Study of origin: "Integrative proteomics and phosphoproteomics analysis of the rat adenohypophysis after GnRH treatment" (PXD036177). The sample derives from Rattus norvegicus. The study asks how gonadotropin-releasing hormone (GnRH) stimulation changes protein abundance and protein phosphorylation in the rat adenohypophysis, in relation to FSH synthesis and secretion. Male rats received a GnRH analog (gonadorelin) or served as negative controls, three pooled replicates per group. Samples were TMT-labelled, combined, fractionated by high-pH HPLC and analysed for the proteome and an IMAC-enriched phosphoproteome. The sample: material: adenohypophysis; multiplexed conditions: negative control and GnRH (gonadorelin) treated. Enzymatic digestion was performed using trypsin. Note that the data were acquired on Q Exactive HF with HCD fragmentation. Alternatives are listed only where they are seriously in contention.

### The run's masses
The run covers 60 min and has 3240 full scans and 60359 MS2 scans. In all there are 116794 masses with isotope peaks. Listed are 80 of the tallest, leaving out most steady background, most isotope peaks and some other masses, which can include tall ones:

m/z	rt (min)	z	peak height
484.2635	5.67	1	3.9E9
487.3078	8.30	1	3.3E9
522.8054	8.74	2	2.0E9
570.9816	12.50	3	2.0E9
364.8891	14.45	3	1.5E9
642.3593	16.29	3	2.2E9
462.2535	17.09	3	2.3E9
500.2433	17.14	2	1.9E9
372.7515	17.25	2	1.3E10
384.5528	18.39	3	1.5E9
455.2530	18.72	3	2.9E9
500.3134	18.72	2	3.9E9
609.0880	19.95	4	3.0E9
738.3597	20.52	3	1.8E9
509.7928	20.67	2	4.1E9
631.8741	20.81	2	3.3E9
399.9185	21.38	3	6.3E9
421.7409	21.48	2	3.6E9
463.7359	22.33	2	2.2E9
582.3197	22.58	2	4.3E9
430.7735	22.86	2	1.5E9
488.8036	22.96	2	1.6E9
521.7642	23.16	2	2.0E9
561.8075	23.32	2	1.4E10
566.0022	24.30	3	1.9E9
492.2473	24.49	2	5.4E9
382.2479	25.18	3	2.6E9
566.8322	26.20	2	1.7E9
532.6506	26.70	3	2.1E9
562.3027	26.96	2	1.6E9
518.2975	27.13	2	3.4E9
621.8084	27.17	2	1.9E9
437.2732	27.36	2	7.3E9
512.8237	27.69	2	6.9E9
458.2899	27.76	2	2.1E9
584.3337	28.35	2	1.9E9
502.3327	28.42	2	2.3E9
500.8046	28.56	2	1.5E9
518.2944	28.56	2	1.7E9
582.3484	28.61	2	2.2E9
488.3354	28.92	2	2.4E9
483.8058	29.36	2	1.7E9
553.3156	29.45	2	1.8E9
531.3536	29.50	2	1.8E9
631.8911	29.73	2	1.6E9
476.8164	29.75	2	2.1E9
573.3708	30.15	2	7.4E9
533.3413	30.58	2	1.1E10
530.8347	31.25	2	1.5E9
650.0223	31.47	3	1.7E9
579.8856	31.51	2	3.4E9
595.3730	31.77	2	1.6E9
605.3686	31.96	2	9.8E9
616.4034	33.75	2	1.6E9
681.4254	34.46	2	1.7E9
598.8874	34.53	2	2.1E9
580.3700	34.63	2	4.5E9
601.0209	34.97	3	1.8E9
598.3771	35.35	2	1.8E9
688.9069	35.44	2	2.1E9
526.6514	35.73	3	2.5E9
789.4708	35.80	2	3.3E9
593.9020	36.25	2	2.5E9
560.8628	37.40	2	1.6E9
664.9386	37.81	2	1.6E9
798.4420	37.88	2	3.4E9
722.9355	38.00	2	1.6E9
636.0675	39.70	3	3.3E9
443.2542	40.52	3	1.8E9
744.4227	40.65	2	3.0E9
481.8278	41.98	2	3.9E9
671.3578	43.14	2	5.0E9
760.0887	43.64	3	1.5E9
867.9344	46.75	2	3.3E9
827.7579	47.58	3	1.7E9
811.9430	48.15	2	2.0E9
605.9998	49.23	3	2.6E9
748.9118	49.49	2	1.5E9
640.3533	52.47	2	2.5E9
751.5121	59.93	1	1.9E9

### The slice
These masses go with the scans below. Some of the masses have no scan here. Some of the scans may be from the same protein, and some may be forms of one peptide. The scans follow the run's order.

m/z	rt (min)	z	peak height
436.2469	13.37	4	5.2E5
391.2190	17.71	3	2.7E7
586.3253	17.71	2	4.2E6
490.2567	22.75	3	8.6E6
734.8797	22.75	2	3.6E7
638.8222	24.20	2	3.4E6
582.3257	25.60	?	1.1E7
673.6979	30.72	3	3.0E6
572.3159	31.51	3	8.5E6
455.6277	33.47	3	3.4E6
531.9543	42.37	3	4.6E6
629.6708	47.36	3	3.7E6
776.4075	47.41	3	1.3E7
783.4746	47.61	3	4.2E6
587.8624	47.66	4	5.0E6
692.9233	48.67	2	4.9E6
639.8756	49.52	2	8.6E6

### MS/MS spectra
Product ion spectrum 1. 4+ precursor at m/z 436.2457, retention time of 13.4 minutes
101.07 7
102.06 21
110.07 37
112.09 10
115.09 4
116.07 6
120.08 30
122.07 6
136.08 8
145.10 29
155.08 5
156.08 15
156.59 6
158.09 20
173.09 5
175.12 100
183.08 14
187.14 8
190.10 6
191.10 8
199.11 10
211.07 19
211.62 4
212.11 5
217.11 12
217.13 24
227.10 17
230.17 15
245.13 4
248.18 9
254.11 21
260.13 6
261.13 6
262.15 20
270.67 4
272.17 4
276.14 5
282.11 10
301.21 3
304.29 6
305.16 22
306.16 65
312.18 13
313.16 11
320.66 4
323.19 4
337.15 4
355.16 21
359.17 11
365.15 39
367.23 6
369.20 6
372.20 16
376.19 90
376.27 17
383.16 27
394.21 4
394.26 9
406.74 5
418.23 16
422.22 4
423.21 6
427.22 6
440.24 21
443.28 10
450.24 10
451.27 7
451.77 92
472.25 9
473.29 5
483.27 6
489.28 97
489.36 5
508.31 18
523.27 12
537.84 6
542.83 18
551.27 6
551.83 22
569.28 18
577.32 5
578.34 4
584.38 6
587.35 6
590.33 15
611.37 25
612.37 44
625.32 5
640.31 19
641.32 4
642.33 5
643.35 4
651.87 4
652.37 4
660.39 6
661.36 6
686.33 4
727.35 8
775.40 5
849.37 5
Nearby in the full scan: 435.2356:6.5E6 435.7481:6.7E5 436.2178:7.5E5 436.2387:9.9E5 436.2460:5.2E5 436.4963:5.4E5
Fragment ions:
mz,ion
175.12,y1+ +R
312.18,y2+ +H
156.59,y2++
440.24,y3+ +Q
569.28,y4+ +E
640.31,y5+ +A
320.66,y5++
727.35,y6+ +S
394.26,b3++ +[TMT6plex]-K[TMT6plex]AE
451.77,b4++ +D
508.31,b5++ +L
551.83,b6++ +S
587.35,b7++ +A
651.87,b8++ +E
158.09,y1-NH3+
423.21,y3-NH3+
212.11,y3-NH3++
551.27,y4-H2O+
276.14,y4-H2O++
542.83,b6-H2O++
578.34,b7-H2O++
643.35,b8-NH3++
101.07,immonium Q
102.06,immonium E
110.07,immonium H
112.09,immonium R-NH3
230.17,tag ion
652.37,b8++ isotope
Possible sequences: {"[TMT6plex]-K[TMT6plex]AEDLSAEQHR": "confident"}
Source protein: RCG43955, isoform CRA_a (Mboat1, A6J7M5)

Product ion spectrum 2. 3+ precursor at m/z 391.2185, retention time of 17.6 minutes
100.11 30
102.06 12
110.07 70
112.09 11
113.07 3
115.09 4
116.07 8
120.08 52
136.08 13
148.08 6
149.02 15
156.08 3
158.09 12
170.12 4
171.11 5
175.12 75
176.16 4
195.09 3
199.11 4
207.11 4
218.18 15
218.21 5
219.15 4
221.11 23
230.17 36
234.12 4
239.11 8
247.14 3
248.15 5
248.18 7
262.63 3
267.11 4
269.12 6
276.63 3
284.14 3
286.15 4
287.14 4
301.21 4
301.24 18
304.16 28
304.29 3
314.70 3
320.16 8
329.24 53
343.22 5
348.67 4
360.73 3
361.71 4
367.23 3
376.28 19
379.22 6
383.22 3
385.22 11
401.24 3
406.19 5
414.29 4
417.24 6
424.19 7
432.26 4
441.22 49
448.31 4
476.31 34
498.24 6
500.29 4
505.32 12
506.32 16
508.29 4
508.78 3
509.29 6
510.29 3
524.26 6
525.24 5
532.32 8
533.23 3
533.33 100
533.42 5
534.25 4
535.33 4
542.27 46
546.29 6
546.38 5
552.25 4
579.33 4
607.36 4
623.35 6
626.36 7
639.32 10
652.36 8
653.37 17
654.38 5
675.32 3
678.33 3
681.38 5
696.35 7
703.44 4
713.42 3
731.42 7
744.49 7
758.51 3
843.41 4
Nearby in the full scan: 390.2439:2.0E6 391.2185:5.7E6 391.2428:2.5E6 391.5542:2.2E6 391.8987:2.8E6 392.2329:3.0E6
Fragment ions:
mz,ion
175.12,y1+ +R
304.16,y2+ +E
441.22,y3+ +H
221.11,y3++
542.27,y4+ +T
639.32,y5+ +P
320.16,y5++
696.35,y6+ +G
348.67,y6++
843.41,y7+ +F
329.24,b1+ +[TMT6plex]-V
476.31,b2+ +F
533.33,b3+ +G
158.09,y1-NH3+
286.15,y2-H2O+
287.14,y2-NH3+
424.19,y3-NH3+
524.26,y4-H2O+
525.24,y4-NH3+
262.63,y4-H2O++
678.33,y6-H2O+
713.42,b5-H2O+
301.24,a1+
448.31,a2+
385.22,prec-H2O+++
171.11,PT-CO internal
199.11,PT internal
239.11,TH internal
267.11,HE internal
102.06,immonium E
110.07,immonium H
112.09,immonium R-NH3
120.08,immonium F
230.17,tag ion
Possible sequences: {"[TMT6plex]-VFGPTHER": "confident"}
Source protein: UDP-N-acetylglucosamine--dolichyl-phosphate N-acetylglucosaminephosphotransferase (Dpagt1, Q6P4Z8)

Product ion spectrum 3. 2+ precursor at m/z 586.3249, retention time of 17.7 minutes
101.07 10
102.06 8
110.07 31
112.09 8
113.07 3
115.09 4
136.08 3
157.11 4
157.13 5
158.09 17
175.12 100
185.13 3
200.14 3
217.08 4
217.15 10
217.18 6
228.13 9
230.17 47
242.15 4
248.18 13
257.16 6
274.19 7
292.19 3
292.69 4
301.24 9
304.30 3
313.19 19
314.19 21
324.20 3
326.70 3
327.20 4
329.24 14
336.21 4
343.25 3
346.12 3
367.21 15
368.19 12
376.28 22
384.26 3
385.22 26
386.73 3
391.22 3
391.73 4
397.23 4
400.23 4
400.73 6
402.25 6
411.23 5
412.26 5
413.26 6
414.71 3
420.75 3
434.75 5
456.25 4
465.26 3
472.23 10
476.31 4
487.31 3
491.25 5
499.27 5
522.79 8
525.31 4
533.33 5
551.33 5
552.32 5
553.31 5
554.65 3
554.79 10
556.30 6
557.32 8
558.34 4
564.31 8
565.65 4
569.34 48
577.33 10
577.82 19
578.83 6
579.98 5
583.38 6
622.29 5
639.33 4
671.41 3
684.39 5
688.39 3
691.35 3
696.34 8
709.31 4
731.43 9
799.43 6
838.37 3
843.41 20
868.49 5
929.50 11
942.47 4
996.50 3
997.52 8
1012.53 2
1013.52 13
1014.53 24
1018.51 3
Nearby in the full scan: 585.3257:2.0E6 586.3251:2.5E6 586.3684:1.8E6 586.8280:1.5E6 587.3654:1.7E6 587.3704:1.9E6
Same neutral mass as scan 2, at another charge and at about the same time. Shared peaks include scan 2's b1+, b2+, b3+, y1+, y5+, y6+ and y7+.
Fragment ions:
mz,ion
175.12,y1+ +R
639.33,y5+
696.34,y6+ +G
843.41,y7+ +F
329.24,b1+ +[TMT6plex]-V
476.31,b2+ +F
533.33,b3+ +G
731.43,b5+ +PT
868.49,b6+ +H
434.75,b6++
997.52,b7+ +E
499.27,b7++
157.11,y1-H2O+
158.09,y1-NH3+
622.29,y5-NH3+
301.24,a1+
577.82,prec-NH3++
102.06,immonium E
110.07,immonium H
112.09,immonium R-NH3
230.17,tag ion
Possible sequences: {"[TMT6plex]-VFGPTHER": "confident"}
Source protein: UDP-N-acetylglucosamine--dolichyl-phosphate N-acetylglucosaminephosphotransferase (Dpagt1, Q6P4Z8)

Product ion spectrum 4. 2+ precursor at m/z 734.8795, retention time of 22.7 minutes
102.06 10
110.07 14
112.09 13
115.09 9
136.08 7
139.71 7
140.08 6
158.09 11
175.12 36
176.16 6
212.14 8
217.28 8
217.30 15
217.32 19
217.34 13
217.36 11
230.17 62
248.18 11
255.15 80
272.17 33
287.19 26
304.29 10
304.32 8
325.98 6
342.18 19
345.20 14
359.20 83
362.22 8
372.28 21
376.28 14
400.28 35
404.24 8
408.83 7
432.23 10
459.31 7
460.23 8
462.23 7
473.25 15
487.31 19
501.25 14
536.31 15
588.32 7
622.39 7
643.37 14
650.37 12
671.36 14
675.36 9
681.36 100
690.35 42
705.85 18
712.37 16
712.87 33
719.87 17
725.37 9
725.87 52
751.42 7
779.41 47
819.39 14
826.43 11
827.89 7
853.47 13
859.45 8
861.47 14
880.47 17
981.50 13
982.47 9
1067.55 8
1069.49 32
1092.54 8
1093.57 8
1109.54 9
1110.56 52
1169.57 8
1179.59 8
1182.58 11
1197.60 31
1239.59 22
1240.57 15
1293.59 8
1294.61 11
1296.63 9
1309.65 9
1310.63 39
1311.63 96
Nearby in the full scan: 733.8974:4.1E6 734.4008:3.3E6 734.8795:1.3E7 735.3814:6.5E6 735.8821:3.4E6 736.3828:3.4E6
Fragment ions:
mz,ion
175.12,y1+ +R
272.17,y2+ +P
359.20,y3+ +S
690.35,y6+ +TTE
819.39,y7+ +E
1069.49,y9+ +SY
1182.58,y10+ +L
287.19,b1+ +[TMT6plex]-G
400.28,b2+ +L
487.31,b3+ +S
650.37,b4+ +Y
779.41,b5+ +E
880.47,b6+ +T
1110.56,b8+ +TE
158.09,y1-NH3+
255.15,y2-NH3+
342.18,y3-NH3+
1092.54,b8-H2O+
372.28,a2+
459.31,a3+
751.42,a5+
725.87,prec-H2O++
102.06,immonium E
112.09,immonium R-NH3
136.08,immonium Y
230.17,tag ion
Possible sequences: {"[TMT6plex]-GLSYETTESPR": "confident"}
Source protein: Reticulon-1 (Rtn1, Q64548)

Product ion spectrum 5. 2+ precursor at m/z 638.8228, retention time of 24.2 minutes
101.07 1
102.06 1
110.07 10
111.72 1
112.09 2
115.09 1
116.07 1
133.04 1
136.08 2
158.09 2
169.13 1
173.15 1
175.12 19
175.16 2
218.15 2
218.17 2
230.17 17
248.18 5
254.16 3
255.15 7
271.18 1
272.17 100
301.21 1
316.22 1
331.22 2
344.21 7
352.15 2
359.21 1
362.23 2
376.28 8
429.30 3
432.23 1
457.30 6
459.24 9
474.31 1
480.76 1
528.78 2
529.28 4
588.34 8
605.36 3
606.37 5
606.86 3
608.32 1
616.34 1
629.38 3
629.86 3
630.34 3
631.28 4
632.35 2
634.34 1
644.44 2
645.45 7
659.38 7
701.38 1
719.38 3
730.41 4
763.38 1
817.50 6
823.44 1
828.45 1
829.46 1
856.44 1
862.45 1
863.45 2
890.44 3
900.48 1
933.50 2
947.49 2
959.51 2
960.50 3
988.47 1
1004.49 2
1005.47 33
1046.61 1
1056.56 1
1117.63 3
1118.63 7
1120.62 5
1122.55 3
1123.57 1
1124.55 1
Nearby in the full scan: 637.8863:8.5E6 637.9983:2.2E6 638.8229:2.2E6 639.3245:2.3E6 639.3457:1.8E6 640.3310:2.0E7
Fragment ions:
mz,ion
175.12,y1+ +R
272.17,y2+ +P
344.21,b1+ +[TMT6plex]-N
457.30,b2+ +I
588.34,b3+ +M
659.38,b4+ +A
730.41,b5+ +A
890.44,b6+ +C[Carbamidomethyl]
1005.47,b7+ +D
158.09,y1-NH3+
254.16,y2-H2O+
255.15,y2-NH3+
316.22,a1+
429.30,a2+
862.45,a6+
112.09,immonium R-NH3
133.04,immonium C(cam)
230.17,tag ion
Possible sequences: {"[TMT6plex]-NIMAAC[Carbamidomethyl]DPR": "confident"}
Source protein: Tubulin beta chain (Tubb1, A6KL34)
Another precursor seems to contribute: [TMT6plex]-SDISSHPPVEGAYAPR, charge 3, m/z 638.00; its peaks: b2+ 432.23, b4+ 632.35, b5+ 719.38, b6+ 856.44, y10+ 1056.56

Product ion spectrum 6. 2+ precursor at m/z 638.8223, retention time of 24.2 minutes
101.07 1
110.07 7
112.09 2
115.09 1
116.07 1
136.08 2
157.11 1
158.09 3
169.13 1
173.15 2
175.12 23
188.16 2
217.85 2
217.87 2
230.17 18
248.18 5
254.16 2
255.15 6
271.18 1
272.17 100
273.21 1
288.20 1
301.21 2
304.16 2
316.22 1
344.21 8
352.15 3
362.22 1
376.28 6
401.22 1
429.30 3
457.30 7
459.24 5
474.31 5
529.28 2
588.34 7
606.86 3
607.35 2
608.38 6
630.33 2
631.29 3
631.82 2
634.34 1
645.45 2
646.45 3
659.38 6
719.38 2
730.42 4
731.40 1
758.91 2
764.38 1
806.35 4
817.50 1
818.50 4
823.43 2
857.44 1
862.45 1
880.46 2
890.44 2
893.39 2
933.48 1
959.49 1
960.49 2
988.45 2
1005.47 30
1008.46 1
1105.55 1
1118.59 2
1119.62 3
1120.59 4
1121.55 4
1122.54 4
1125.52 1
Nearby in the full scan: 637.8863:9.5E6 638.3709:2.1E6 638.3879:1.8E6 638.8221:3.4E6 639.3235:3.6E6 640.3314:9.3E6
Same precursor as scan 5 and at about the same time. Recurring here: scan 5's b2+, b3+, b4+, b5+, b6+, b7+, y1+ and y2+.
Fragment ions:
mz,ion
175.12,y1+ +R
272.17,y2+ +P
344.21,b1+ +[TMT6plex]-N
457.30,b2+ +I
588.34,b3+ +M
659.38,b4+ +A
730.42,b5+ +A
890.44,b6+ +C[Carbamidomethyl]
1005.47,b7+ +D
157.11,y1-H2O+
158.09,y1-NH3+
254.16,y2-H2O+
255.15,y2-NH3+
988.45,b7-NH3+
316.22,a1+
429.30,a2+
862.45,a6+
112.09,immonium R-NH3
230.17,tag ion
Possible sequences: {"[TMT6plex]-NIMAAC[Carbamidomethyl]DPR": "confident"}
Source protein: Tubulin beta chain (Tubb1, A6KL34)

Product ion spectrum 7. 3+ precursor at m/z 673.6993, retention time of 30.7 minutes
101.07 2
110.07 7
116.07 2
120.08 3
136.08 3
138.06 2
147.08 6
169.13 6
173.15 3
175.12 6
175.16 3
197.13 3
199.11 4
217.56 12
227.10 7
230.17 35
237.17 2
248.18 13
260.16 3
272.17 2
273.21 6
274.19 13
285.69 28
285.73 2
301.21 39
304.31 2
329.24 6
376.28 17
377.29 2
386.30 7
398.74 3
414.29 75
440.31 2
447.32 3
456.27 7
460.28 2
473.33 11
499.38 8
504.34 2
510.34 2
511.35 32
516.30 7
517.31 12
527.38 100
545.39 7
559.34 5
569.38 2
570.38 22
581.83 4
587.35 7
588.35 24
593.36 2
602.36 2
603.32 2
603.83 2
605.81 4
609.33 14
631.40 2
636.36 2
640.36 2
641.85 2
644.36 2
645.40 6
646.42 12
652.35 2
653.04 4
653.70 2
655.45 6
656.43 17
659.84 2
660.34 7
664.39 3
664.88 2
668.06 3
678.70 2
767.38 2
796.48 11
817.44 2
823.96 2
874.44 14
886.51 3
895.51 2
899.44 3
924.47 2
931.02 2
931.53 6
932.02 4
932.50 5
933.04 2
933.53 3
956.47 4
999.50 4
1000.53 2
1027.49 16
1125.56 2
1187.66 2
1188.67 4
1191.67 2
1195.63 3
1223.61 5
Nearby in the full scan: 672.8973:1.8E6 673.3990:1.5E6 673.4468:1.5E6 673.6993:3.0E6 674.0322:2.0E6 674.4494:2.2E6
Fragment ions:
mz,ion
376.28,y1+ +K[TMT6plex]
473.33,y2+ +P
237.17,y2++
570.38,y3+ +P
285.69,y3++
796.48,y5+ +PE
398.74,y5++
456.27,b2+ +[TMT6plex]-PE
640.36,b4+ +PS
899.44,b7+ +SGD
956.47,b8+ +G
1027.49,b9+ +A
1223.61,b11+ +PV
609.33,y10-H2O++
999.50,a9+
230.17,tag ion
Possible sequences: {"[TMT6plex]-PEPSSGDGAPVPEPPK[TMT6plex]": "confident"}
Source protein: Reticulon-1 (Rtn1, Q64548)

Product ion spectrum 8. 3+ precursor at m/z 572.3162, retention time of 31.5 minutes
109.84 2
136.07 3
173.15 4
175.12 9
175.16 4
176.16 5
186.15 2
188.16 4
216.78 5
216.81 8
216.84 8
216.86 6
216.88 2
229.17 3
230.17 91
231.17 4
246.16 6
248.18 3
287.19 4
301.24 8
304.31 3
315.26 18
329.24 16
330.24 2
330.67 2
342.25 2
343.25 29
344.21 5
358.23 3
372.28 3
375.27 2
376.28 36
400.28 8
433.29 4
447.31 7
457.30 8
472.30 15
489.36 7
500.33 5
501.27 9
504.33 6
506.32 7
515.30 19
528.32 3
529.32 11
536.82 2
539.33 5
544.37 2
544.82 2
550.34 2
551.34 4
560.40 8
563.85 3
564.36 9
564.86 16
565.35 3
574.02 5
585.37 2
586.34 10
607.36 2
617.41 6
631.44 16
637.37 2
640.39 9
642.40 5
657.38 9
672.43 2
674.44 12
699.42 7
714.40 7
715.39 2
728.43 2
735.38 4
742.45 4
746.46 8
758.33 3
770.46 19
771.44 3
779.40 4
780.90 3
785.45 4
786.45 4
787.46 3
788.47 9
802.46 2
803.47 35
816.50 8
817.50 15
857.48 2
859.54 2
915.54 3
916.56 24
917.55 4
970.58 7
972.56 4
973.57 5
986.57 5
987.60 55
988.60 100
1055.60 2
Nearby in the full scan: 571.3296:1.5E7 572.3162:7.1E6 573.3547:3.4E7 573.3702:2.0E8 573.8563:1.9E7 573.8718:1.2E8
Fragment ions:
mz,ion
175.12,y1+ +R
246.16,y2+ +A
330.67,y5++ +REE
501.27,y8++ +LLD
358.23,b1+ +[TMT6plex]-Q
457.30,b2+ +V
714.40,b5+ +AAD
1055.60,b8+ +LLD
735.38,b11++ +REE
758.33,y6-NH3+
330.24,a1+
500.33,a3+
230.17,tag ion
Possible sequences: {"[TMT6plex]-QVAADLLDREEAR": "fairly confident"}
Source protein: Protein FRA10AC1 homolog (Fra10ac1, Q5FVF1)

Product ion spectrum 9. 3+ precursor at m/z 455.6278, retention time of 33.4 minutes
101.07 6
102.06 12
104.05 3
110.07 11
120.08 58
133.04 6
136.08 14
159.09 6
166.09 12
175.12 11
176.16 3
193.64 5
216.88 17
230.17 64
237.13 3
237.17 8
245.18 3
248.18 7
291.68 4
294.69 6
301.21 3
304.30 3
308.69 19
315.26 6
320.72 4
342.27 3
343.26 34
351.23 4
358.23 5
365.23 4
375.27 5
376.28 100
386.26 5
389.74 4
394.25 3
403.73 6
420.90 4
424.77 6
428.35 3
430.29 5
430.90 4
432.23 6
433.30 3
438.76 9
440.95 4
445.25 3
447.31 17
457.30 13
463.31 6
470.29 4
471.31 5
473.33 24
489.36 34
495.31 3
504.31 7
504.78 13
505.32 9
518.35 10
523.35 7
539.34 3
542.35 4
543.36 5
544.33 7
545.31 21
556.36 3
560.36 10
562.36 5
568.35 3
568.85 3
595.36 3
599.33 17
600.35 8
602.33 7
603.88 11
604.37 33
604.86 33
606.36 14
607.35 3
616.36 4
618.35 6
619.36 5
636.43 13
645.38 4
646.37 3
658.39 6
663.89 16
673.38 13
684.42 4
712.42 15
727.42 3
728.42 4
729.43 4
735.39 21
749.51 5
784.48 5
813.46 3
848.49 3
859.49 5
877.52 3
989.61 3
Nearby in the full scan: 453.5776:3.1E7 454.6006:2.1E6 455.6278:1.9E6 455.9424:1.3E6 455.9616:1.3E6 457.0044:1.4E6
Fragment ions:
mz,ion
376.28,y1+ +K[TMT6plex]
489.36,y2+ +L
245.18,y2++
636.43,y3+ +F
749.51,y4+ +L
193.64,b1++ +[TMT6plex]-R
616.36,b3+ +TE
308.69,b3++
365.23,b4++ +L
438.76,b5++ +F
989.61,b6+ +L
495.31,b6++
470.29,b2-NH3+
599.33,b3-NH3+
712.42,b4-NH3+
859.49,b5-NH3+
102.06,immonium E
120.08,immonium F
230.17,tag ion
Possible sequences: {"[TMT6plex]-RTELFLK[TMT6plex]": "fairly confident"}
Source protein: Golgi SNAP receptor complex member 1 (Gosr1, Q62931)

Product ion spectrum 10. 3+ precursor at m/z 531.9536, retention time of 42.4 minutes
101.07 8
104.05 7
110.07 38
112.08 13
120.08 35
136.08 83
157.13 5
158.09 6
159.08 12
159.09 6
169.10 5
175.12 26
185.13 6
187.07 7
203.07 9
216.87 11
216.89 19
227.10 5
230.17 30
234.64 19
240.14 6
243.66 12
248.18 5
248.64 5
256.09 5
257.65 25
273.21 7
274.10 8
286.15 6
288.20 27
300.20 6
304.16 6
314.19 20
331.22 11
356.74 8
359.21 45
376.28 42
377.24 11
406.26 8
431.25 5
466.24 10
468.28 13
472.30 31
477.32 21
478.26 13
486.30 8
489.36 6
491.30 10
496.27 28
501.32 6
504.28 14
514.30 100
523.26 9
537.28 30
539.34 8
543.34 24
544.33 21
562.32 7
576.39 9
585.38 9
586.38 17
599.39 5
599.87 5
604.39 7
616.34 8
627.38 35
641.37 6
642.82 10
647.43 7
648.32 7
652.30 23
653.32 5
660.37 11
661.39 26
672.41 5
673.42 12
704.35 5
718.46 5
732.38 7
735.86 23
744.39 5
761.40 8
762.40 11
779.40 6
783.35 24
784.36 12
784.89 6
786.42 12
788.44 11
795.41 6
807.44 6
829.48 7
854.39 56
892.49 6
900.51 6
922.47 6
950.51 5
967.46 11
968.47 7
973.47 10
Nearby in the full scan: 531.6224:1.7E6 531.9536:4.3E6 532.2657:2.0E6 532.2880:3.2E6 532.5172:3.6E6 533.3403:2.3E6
Fragment ions:
mz,ion
175.12,y1+ +R
466.24,y3+ +YQ
537.28,y4+ +A
652.30,y5+ +D
783.35,y6+ +M
854.39,y7+ +A
377.24,b1+ +[TMT6plex]-F
514.30,b2+ +H
257.65,b2++
627.38,b3+ +L
314.19,b3++
406.26,b5++ +IA
158.09,y1-NH3+
286.15,y2-NH3+
486.30,a2+
599.39,a3+
101.07,immonium Q
104.05,immonium M
110.07,immonium H
120.08,immonium F
136.08,immonium Y
230.17,tag ion
Possible sequences: {"[TMT6plex]-FHLIAMDAYQR": "confident"}
Source protein: Protein FRA10AC1 homolog (Fra10ac1, Q5FVF1)

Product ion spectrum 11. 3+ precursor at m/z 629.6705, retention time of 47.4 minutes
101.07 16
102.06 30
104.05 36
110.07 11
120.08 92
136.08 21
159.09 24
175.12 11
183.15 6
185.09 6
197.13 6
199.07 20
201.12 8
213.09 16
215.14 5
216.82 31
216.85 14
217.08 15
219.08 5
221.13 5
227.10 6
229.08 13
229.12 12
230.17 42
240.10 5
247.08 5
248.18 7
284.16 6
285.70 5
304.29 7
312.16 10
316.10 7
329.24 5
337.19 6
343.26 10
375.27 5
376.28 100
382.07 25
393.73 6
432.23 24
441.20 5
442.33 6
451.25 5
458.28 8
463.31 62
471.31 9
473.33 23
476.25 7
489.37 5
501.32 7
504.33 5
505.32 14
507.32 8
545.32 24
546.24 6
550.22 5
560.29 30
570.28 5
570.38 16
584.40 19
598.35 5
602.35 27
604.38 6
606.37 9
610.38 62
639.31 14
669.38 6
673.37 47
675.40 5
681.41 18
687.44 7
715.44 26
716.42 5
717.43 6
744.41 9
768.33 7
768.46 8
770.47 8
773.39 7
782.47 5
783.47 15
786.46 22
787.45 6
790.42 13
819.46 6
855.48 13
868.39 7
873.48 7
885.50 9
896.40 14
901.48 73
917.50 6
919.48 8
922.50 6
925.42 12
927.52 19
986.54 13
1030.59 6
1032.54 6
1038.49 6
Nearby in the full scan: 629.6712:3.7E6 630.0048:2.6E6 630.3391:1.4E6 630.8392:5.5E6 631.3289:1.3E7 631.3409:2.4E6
Fragment ions:
mz,ion
376.28,y1+ +K[TMT6plex]
463.31,y2+ +S
610.38,y3+ +F
681.41,y4+ +A
855.48,y6+ +SS
432.23,b2+ +[TMT6plex]-SD
560.29,b3+ +Q
673.37,b4+ +L
786.46,b5+ +L
901.48,b6+ +D
101.07,immonium Q
104.05,immonium M
120.08,immonium F
230.17,tag ion
Possible sequences: {"[TMT6plex]-SDQLLDMSSAFSK[TMT6plex]": "confident"}
Source protein: Vesicle-associated membrane protein 5 (Vamp5, Q9Z2J5)

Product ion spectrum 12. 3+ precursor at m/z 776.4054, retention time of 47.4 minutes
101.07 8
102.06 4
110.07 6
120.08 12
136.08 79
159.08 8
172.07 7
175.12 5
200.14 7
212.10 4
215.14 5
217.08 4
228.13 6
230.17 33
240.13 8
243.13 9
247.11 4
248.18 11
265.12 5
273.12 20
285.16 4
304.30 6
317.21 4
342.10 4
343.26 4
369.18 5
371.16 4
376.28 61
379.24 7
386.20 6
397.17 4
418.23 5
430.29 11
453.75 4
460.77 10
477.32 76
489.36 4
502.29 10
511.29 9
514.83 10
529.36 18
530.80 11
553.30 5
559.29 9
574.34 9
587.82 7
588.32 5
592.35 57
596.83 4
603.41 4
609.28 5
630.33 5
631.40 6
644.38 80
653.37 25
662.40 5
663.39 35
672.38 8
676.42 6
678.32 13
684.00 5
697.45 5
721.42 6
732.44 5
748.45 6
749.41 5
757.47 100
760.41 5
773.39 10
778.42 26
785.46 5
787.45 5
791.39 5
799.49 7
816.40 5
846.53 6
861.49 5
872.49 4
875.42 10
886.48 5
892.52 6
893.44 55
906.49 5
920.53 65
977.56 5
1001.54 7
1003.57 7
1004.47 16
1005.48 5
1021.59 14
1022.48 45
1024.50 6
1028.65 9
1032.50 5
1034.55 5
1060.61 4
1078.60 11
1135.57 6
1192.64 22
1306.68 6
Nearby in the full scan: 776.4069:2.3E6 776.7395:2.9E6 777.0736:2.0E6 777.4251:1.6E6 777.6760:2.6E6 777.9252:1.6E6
Fragment ions:
mz,ion
376.28,y1+ +K[TMT6plex]
477.32,y2+ +T
592.35,y3+ +D
663.39,y4+ +A
778.42,y5+ +D
893.44,y6+ +D
1022.48,y7+ +E
1135.57,y8+ +L
317.21,b1+ +[TMT6plex]-S
430.29,b2+ +I
529.36,b3+ +V
644.38,b4+ +D
757.47,b5+ +L
920.53,b6+ +Y
1021.59,b7+ +T
1078.60,b8+ +G
1192.64,b9+ +N
574.34,y3-H2O+
760.41,y5-H2O+
1004.47,y7-H2O+
559.29,y8-H2O++
1003.57,b7-H2O+
159.08,TG internal
172.07,GN internal
200.14,NL-CO internal
215.14,LE-CO internal
217.08,DT internal
228.13,NL internal
243.13,LE internal
247.11,YT-H2O internal
265.12,YT internal
273.12,TGN internal
285.16,GNL internal
386.20,TGNL internal
102.06,immonium E
136.08,immonium Y
230.17,tag ion
Possible sequences: {"[TMT6plex]-SIVDLYTGNLEDDADTK[TMT6plex]": "confident"}
Source protein: Endoplasmic reticulum oxidoreductase 1 beta (Ero1b, A0A8I6A3H1)

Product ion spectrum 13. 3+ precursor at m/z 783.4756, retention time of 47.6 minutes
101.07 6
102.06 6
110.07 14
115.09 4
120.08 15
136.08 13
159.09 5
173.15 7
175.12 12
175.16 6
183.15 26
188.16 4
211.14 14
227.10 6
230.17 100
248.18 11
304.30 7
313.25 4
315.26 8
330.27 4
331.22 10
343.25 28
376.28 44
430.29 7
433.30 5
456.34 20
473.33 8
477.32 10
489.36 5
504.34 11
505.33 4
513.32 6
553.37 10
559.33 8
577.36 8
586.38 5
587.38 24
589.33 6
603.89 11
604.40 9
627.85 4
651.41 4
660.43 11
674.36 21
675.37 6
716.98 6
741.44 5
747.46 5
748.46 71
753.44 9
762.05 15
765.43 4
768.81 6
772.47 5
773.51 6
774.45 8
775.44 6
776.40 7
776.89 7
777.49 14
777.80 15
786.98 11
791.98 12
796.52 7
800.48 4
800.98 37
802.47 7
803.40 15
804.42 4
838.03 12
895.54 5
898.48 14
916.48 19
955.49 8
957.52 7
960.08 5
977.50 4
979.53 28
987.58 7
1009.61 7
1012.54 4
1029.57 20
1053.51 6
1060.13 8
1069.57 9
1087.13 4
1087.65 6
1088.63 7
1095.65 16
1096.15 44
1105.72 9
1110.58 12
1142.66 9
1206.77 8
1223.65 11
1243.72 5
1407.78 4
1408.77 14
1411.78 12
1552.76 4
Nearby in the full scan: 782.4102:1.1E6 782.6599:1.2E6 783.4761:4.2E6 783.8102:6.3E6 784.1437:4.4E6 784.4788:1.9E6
Fragment ions:
mz,ion
376.28,y1+ +K[TMT6plex]
504.34,y2+ +Q
651.41,y3+ +F
748.46,y4+ +P
1105.72,y5+ +K[TMT6plex]
553.37,y5++
1206.77,y6+ +T
603.89,y6++
660.43,y7++ +L
716.98,y8++ +L
773.51,y9++ +L
838.03,y10++ +E
895.54,y11++ +D
960.08,y12++ +E
1009.61,y13++ +V
331.22,b1+ +[TMT6plex]-T
430.29,b2+ +V
559.33,b3+ +E
674.36,b4+ +D
803.40,b5+ +E
916.48,b6+ +L
1029.57,b7+ +L
1142.66,b8+ +L
1243.72,b9+ +T
800.98,b10++ +K[TMT6plex]
898.48,b6-H2O+
791.98,b10-H2O++
777.80,prec-NH3+++
101.07,immonium Q
102.06,immonium E
120.08,immonium F
230.17,tag ion
Possible sequences: {"[TMT6plex]-TVEDELLLTK[TMT6plex]PFQK[TMT6plex]": "confident"}
Source protein: Protein FRA10AC1 homolog (Fra10ac1, Q5FVF1)

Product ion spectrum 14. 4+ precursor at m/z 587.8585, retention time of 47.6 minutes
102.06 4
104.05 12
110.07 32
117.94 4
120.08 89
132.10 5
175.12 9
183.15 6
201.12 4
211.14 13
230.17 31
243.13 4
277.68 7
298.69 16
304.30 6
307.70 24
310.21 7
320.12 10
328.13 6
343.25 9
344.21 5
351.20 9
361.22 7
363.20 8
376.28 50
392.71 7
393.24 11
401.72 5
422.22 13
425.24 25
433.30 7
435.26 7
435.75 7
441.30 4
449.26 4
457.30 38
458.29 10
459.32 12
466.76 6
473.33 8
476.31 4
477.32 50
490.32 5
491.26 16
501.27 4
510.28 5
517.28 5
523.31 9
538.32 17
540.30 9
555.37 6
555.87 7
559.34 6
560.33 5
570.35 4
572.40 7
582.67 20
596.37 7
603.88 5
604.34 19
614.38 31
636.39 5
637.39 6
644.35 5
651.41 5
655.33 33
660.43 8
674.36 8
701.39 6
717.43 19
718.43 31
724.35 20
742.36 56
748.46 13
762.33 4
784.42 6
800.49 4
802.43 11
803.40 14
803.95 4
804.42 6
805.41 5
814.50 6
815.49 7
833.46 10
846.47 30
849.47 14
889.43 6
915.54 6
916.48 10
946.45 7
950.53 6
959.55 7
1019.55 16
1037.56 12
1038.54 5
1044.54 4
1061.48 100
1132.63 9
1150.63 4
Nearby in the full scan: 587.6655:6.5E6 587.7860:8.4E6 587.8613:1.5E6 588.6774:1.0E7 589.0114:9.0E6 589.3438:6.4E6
The same neutral mass as scan 13, at another charge and at about the same time. Recurring here: scan 13's b4+, b5+, b6+, y1+, y3+, y4+, y6++ and y7++.
Fragment ions:
mz,ion
376.28,y1+ +K[TMT6plex]
651.41,y3+ +FQ
748.46,y4+ +P
603.88,y6++ +TK[TMT6plex]
660.43,y7++ +L
674.36,b4+
803.40,b5+ +E
916.48,b6+ +L
102.06,immonium E
120.08,immonium F
230.17,tag ion
Possible sequences: {"[TMT6plex]-TVEDELLLTK[TMT6plex]PFQK[TMT6plex]": "confident"}
Source protein: Protein FRA10AC1 homolog (Fra10ac1, Q5FVF1)
Another precursor seems to contribute: [TMT6plex]-NIPM[Oxidation]TLELLQSTR, charge 3, m/z 587.67; its peaks: y1+ 175.12, y3+ 363.20, b2+ 457.30, y4+ 491.26, y5+ 604.34, b4+ 701.39, y6+ 717.43, b5+ 802.43, y7+ 846.47

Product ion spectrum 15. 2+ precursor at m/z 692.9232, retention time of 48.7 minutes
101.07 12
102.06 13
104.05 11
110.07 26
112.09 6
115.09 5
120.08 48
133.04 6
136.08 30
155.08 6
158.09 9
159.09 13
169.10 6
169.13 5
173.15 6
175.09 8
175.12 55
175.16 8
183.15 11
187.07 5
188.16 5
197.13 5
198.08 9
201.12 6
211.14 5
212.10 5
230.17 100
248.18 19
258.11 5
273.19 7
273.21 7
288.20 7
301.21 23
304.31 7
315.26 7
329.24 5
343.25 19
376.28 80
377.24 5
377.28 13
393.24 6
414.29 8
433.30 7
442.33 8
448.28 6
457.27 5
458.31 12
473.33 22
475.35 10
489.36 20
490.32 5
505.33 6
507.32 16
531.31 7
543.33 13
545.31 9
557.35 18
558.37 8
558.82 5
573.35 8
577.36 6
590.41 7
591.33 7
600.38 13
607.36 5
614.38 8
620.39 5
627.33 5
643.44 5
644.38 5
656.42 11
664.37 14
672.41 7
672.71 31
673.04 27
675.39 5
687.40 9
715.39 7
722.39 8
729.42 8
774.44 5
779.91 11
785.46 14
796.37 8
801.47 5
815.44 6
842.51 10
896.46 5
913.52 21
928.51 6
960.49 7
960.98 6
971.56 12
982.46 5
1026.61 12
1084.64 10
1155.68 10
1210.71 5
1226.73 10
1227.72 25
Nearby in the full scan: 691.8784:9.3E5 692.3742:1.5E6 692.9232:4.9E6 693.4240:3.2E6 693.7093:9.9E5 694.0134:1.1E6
Fragment ions:
mz,ion
175.12,y1+ +R
600.38,y5+
842.51,y7+ +IE
971.56,y8+ +E
1084.64,y9+ +I
301.21,b1+ +[TMT6plex]-A
414.29,b2+ +I
543.33,b3+ +E
656.42,b4+ +I
785.46,b5+ +E
913.52,b6+ +Q
1026.61,b7+ +L
1210.71,b9+ +LA
158.09,y1-NH3+
273.21,a1+
101.07,immonium Q
102.06,immonium E
112.09,immonium R-NH3
230.17,tag ion
Possible sequences: {"[TMT6plex]-AIEIEQLLAR": "confident"}
Source protein: Golgi SNAP receptor complex member 1 (Gosr1, Q62931)

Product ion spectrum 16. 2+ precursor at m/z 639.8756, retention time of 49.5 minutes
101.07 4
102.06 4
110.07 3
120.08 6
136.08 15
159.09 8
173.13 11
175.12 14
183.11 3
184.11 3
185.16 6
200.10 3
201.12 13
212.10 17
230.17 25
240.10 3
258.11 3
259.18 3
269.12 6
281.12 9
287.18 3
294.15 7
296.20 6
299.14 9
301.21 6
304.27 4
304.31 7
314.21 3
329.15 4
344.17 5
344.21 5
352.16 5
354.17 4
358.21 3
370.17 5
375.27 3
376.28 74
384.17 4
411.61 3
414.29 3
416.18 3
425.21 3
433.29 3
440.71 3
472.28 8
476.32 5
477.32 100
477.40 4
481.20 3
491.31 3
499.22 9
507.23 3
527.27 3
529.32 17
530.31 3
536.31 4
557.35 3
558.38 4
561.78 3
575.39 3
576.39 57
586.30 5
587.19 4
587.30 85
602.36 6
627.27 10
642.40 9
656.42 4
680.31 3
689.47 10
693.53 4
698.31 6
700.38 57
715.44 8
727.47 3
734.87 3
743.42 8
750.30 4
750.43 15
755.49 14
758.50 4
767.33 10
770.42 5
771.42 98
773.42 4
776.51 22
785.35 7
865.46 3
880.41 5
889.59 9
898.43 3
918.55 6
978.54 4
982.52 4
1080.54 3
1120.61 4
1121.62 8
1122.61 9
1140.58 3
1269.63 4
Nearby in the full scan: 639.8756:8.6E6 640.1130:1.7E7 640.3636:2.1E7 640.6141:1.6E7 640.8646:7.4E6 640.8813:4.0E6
Fragment ions:
mz,ion
175.12,y1+ +R
750.43,y5+
865.46,y6+ +D
978.54,y7+ +I
301.21,b1+ +[TMT6plex]-A
414.29,b2+ +I
529.32,b3+ +D
642.40,b4+ +L
755.49,b5+ +L
918.55,b6+ +Y
344.17,y2-NH3+
507.23,y3-NH3+
136.08,immonium Y
159.09,immonium W
230.17,tag ion
Possible sequences: {"[TMT6plex]-AIDLLYWR": "fairly confident"}
Source protein: Reticulon-1 (Rtn1, Q64548)

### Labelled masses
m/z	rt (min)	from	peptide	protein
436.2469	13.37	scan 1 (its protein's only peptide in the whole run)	[TMT6plex]-K[TMT6plex]AEDLSAEQHR	Mboat1 (rests on one peptide)
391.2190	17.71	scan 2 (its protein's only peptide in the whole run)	[TMT6plex]-VFGPTHER	Dpagt1 (rests on one peptide)
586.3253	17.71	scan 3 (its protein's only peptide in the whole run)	[TMT6plex]-VFGPTHER	Dpagt1 (rests on one peptide)
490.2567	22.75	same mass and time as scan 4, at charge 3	[TMT6plex]-GLSYETTESPR	Rtn1
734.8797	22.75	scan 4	[TMT6plex]-GLSYETTESPR	Rtn1
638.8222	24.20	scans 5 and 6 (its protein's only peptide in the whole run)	[TMT6plex]-NIMAAC[Carbamidomethyl]DPR	Tubb1 (rests on one peptide)
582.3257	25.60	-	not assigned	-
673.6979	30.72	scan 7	[TMT6plex]-PEPSSGDGAPVPEPPK[TMT6plex]	Rtn1
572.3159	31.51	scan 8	[TMT6plex]-QVAADLLDREEAR	Fra10ac1
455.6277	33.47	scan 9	[TMT6plex]-RTELFLK[TMT6plex]	Gosr1
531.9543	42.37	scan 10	[TMT6plex]-FHLIAMDAYQR	Fra10ac1
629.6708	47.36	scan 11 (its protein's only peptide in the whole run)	[TMT6plex]-SDQLLDMSSAFSK[TMT6plex]	Vamp5 (rests on one peptide)
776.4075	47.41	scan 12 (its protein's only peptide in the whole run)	[TMT6plex]-SIVDLYTGNLEDDADTK[TMT6plex]	Ero1b (rests on one peptide)
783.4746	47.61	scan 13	[TMT6plex]-TVEDELLLTK[TMT6plex]PFQK[TMT6plex]	Fra10ac1
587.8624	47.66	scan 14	[TMT6plex]-TVEDELLLTK[TMT6plex]PFQK[TMT6plex]	Fra10ac1
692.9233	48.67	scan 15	[TMT6plex]-AIEIEQLLAR	Gosr1
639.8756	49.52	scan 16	[TMT6plex]-AIDLLYWR	Rtn1

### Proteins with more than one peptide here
- Scans 4, 7 and 16: 3 peptides of Reticulon-1 (Rtn1, Q64548). These scans cover residues 363-373, 533-548 and 590-597 of its 777 residues.
- Scans 8, 10, 13 and 14: 3 peptides of Protein FRA10AC1 homolog (Fra10ac1, Q5FVF1). These scans cover residues 27-40, 50-62 and 66-76 of its 315 residues.
- Scans 9 and 15: 2 peptides of Golgi SNAP receptor complex member 1 (Gosr1, Q62931). These scans cover residues 71-80 and 159-165 of its 250 residues.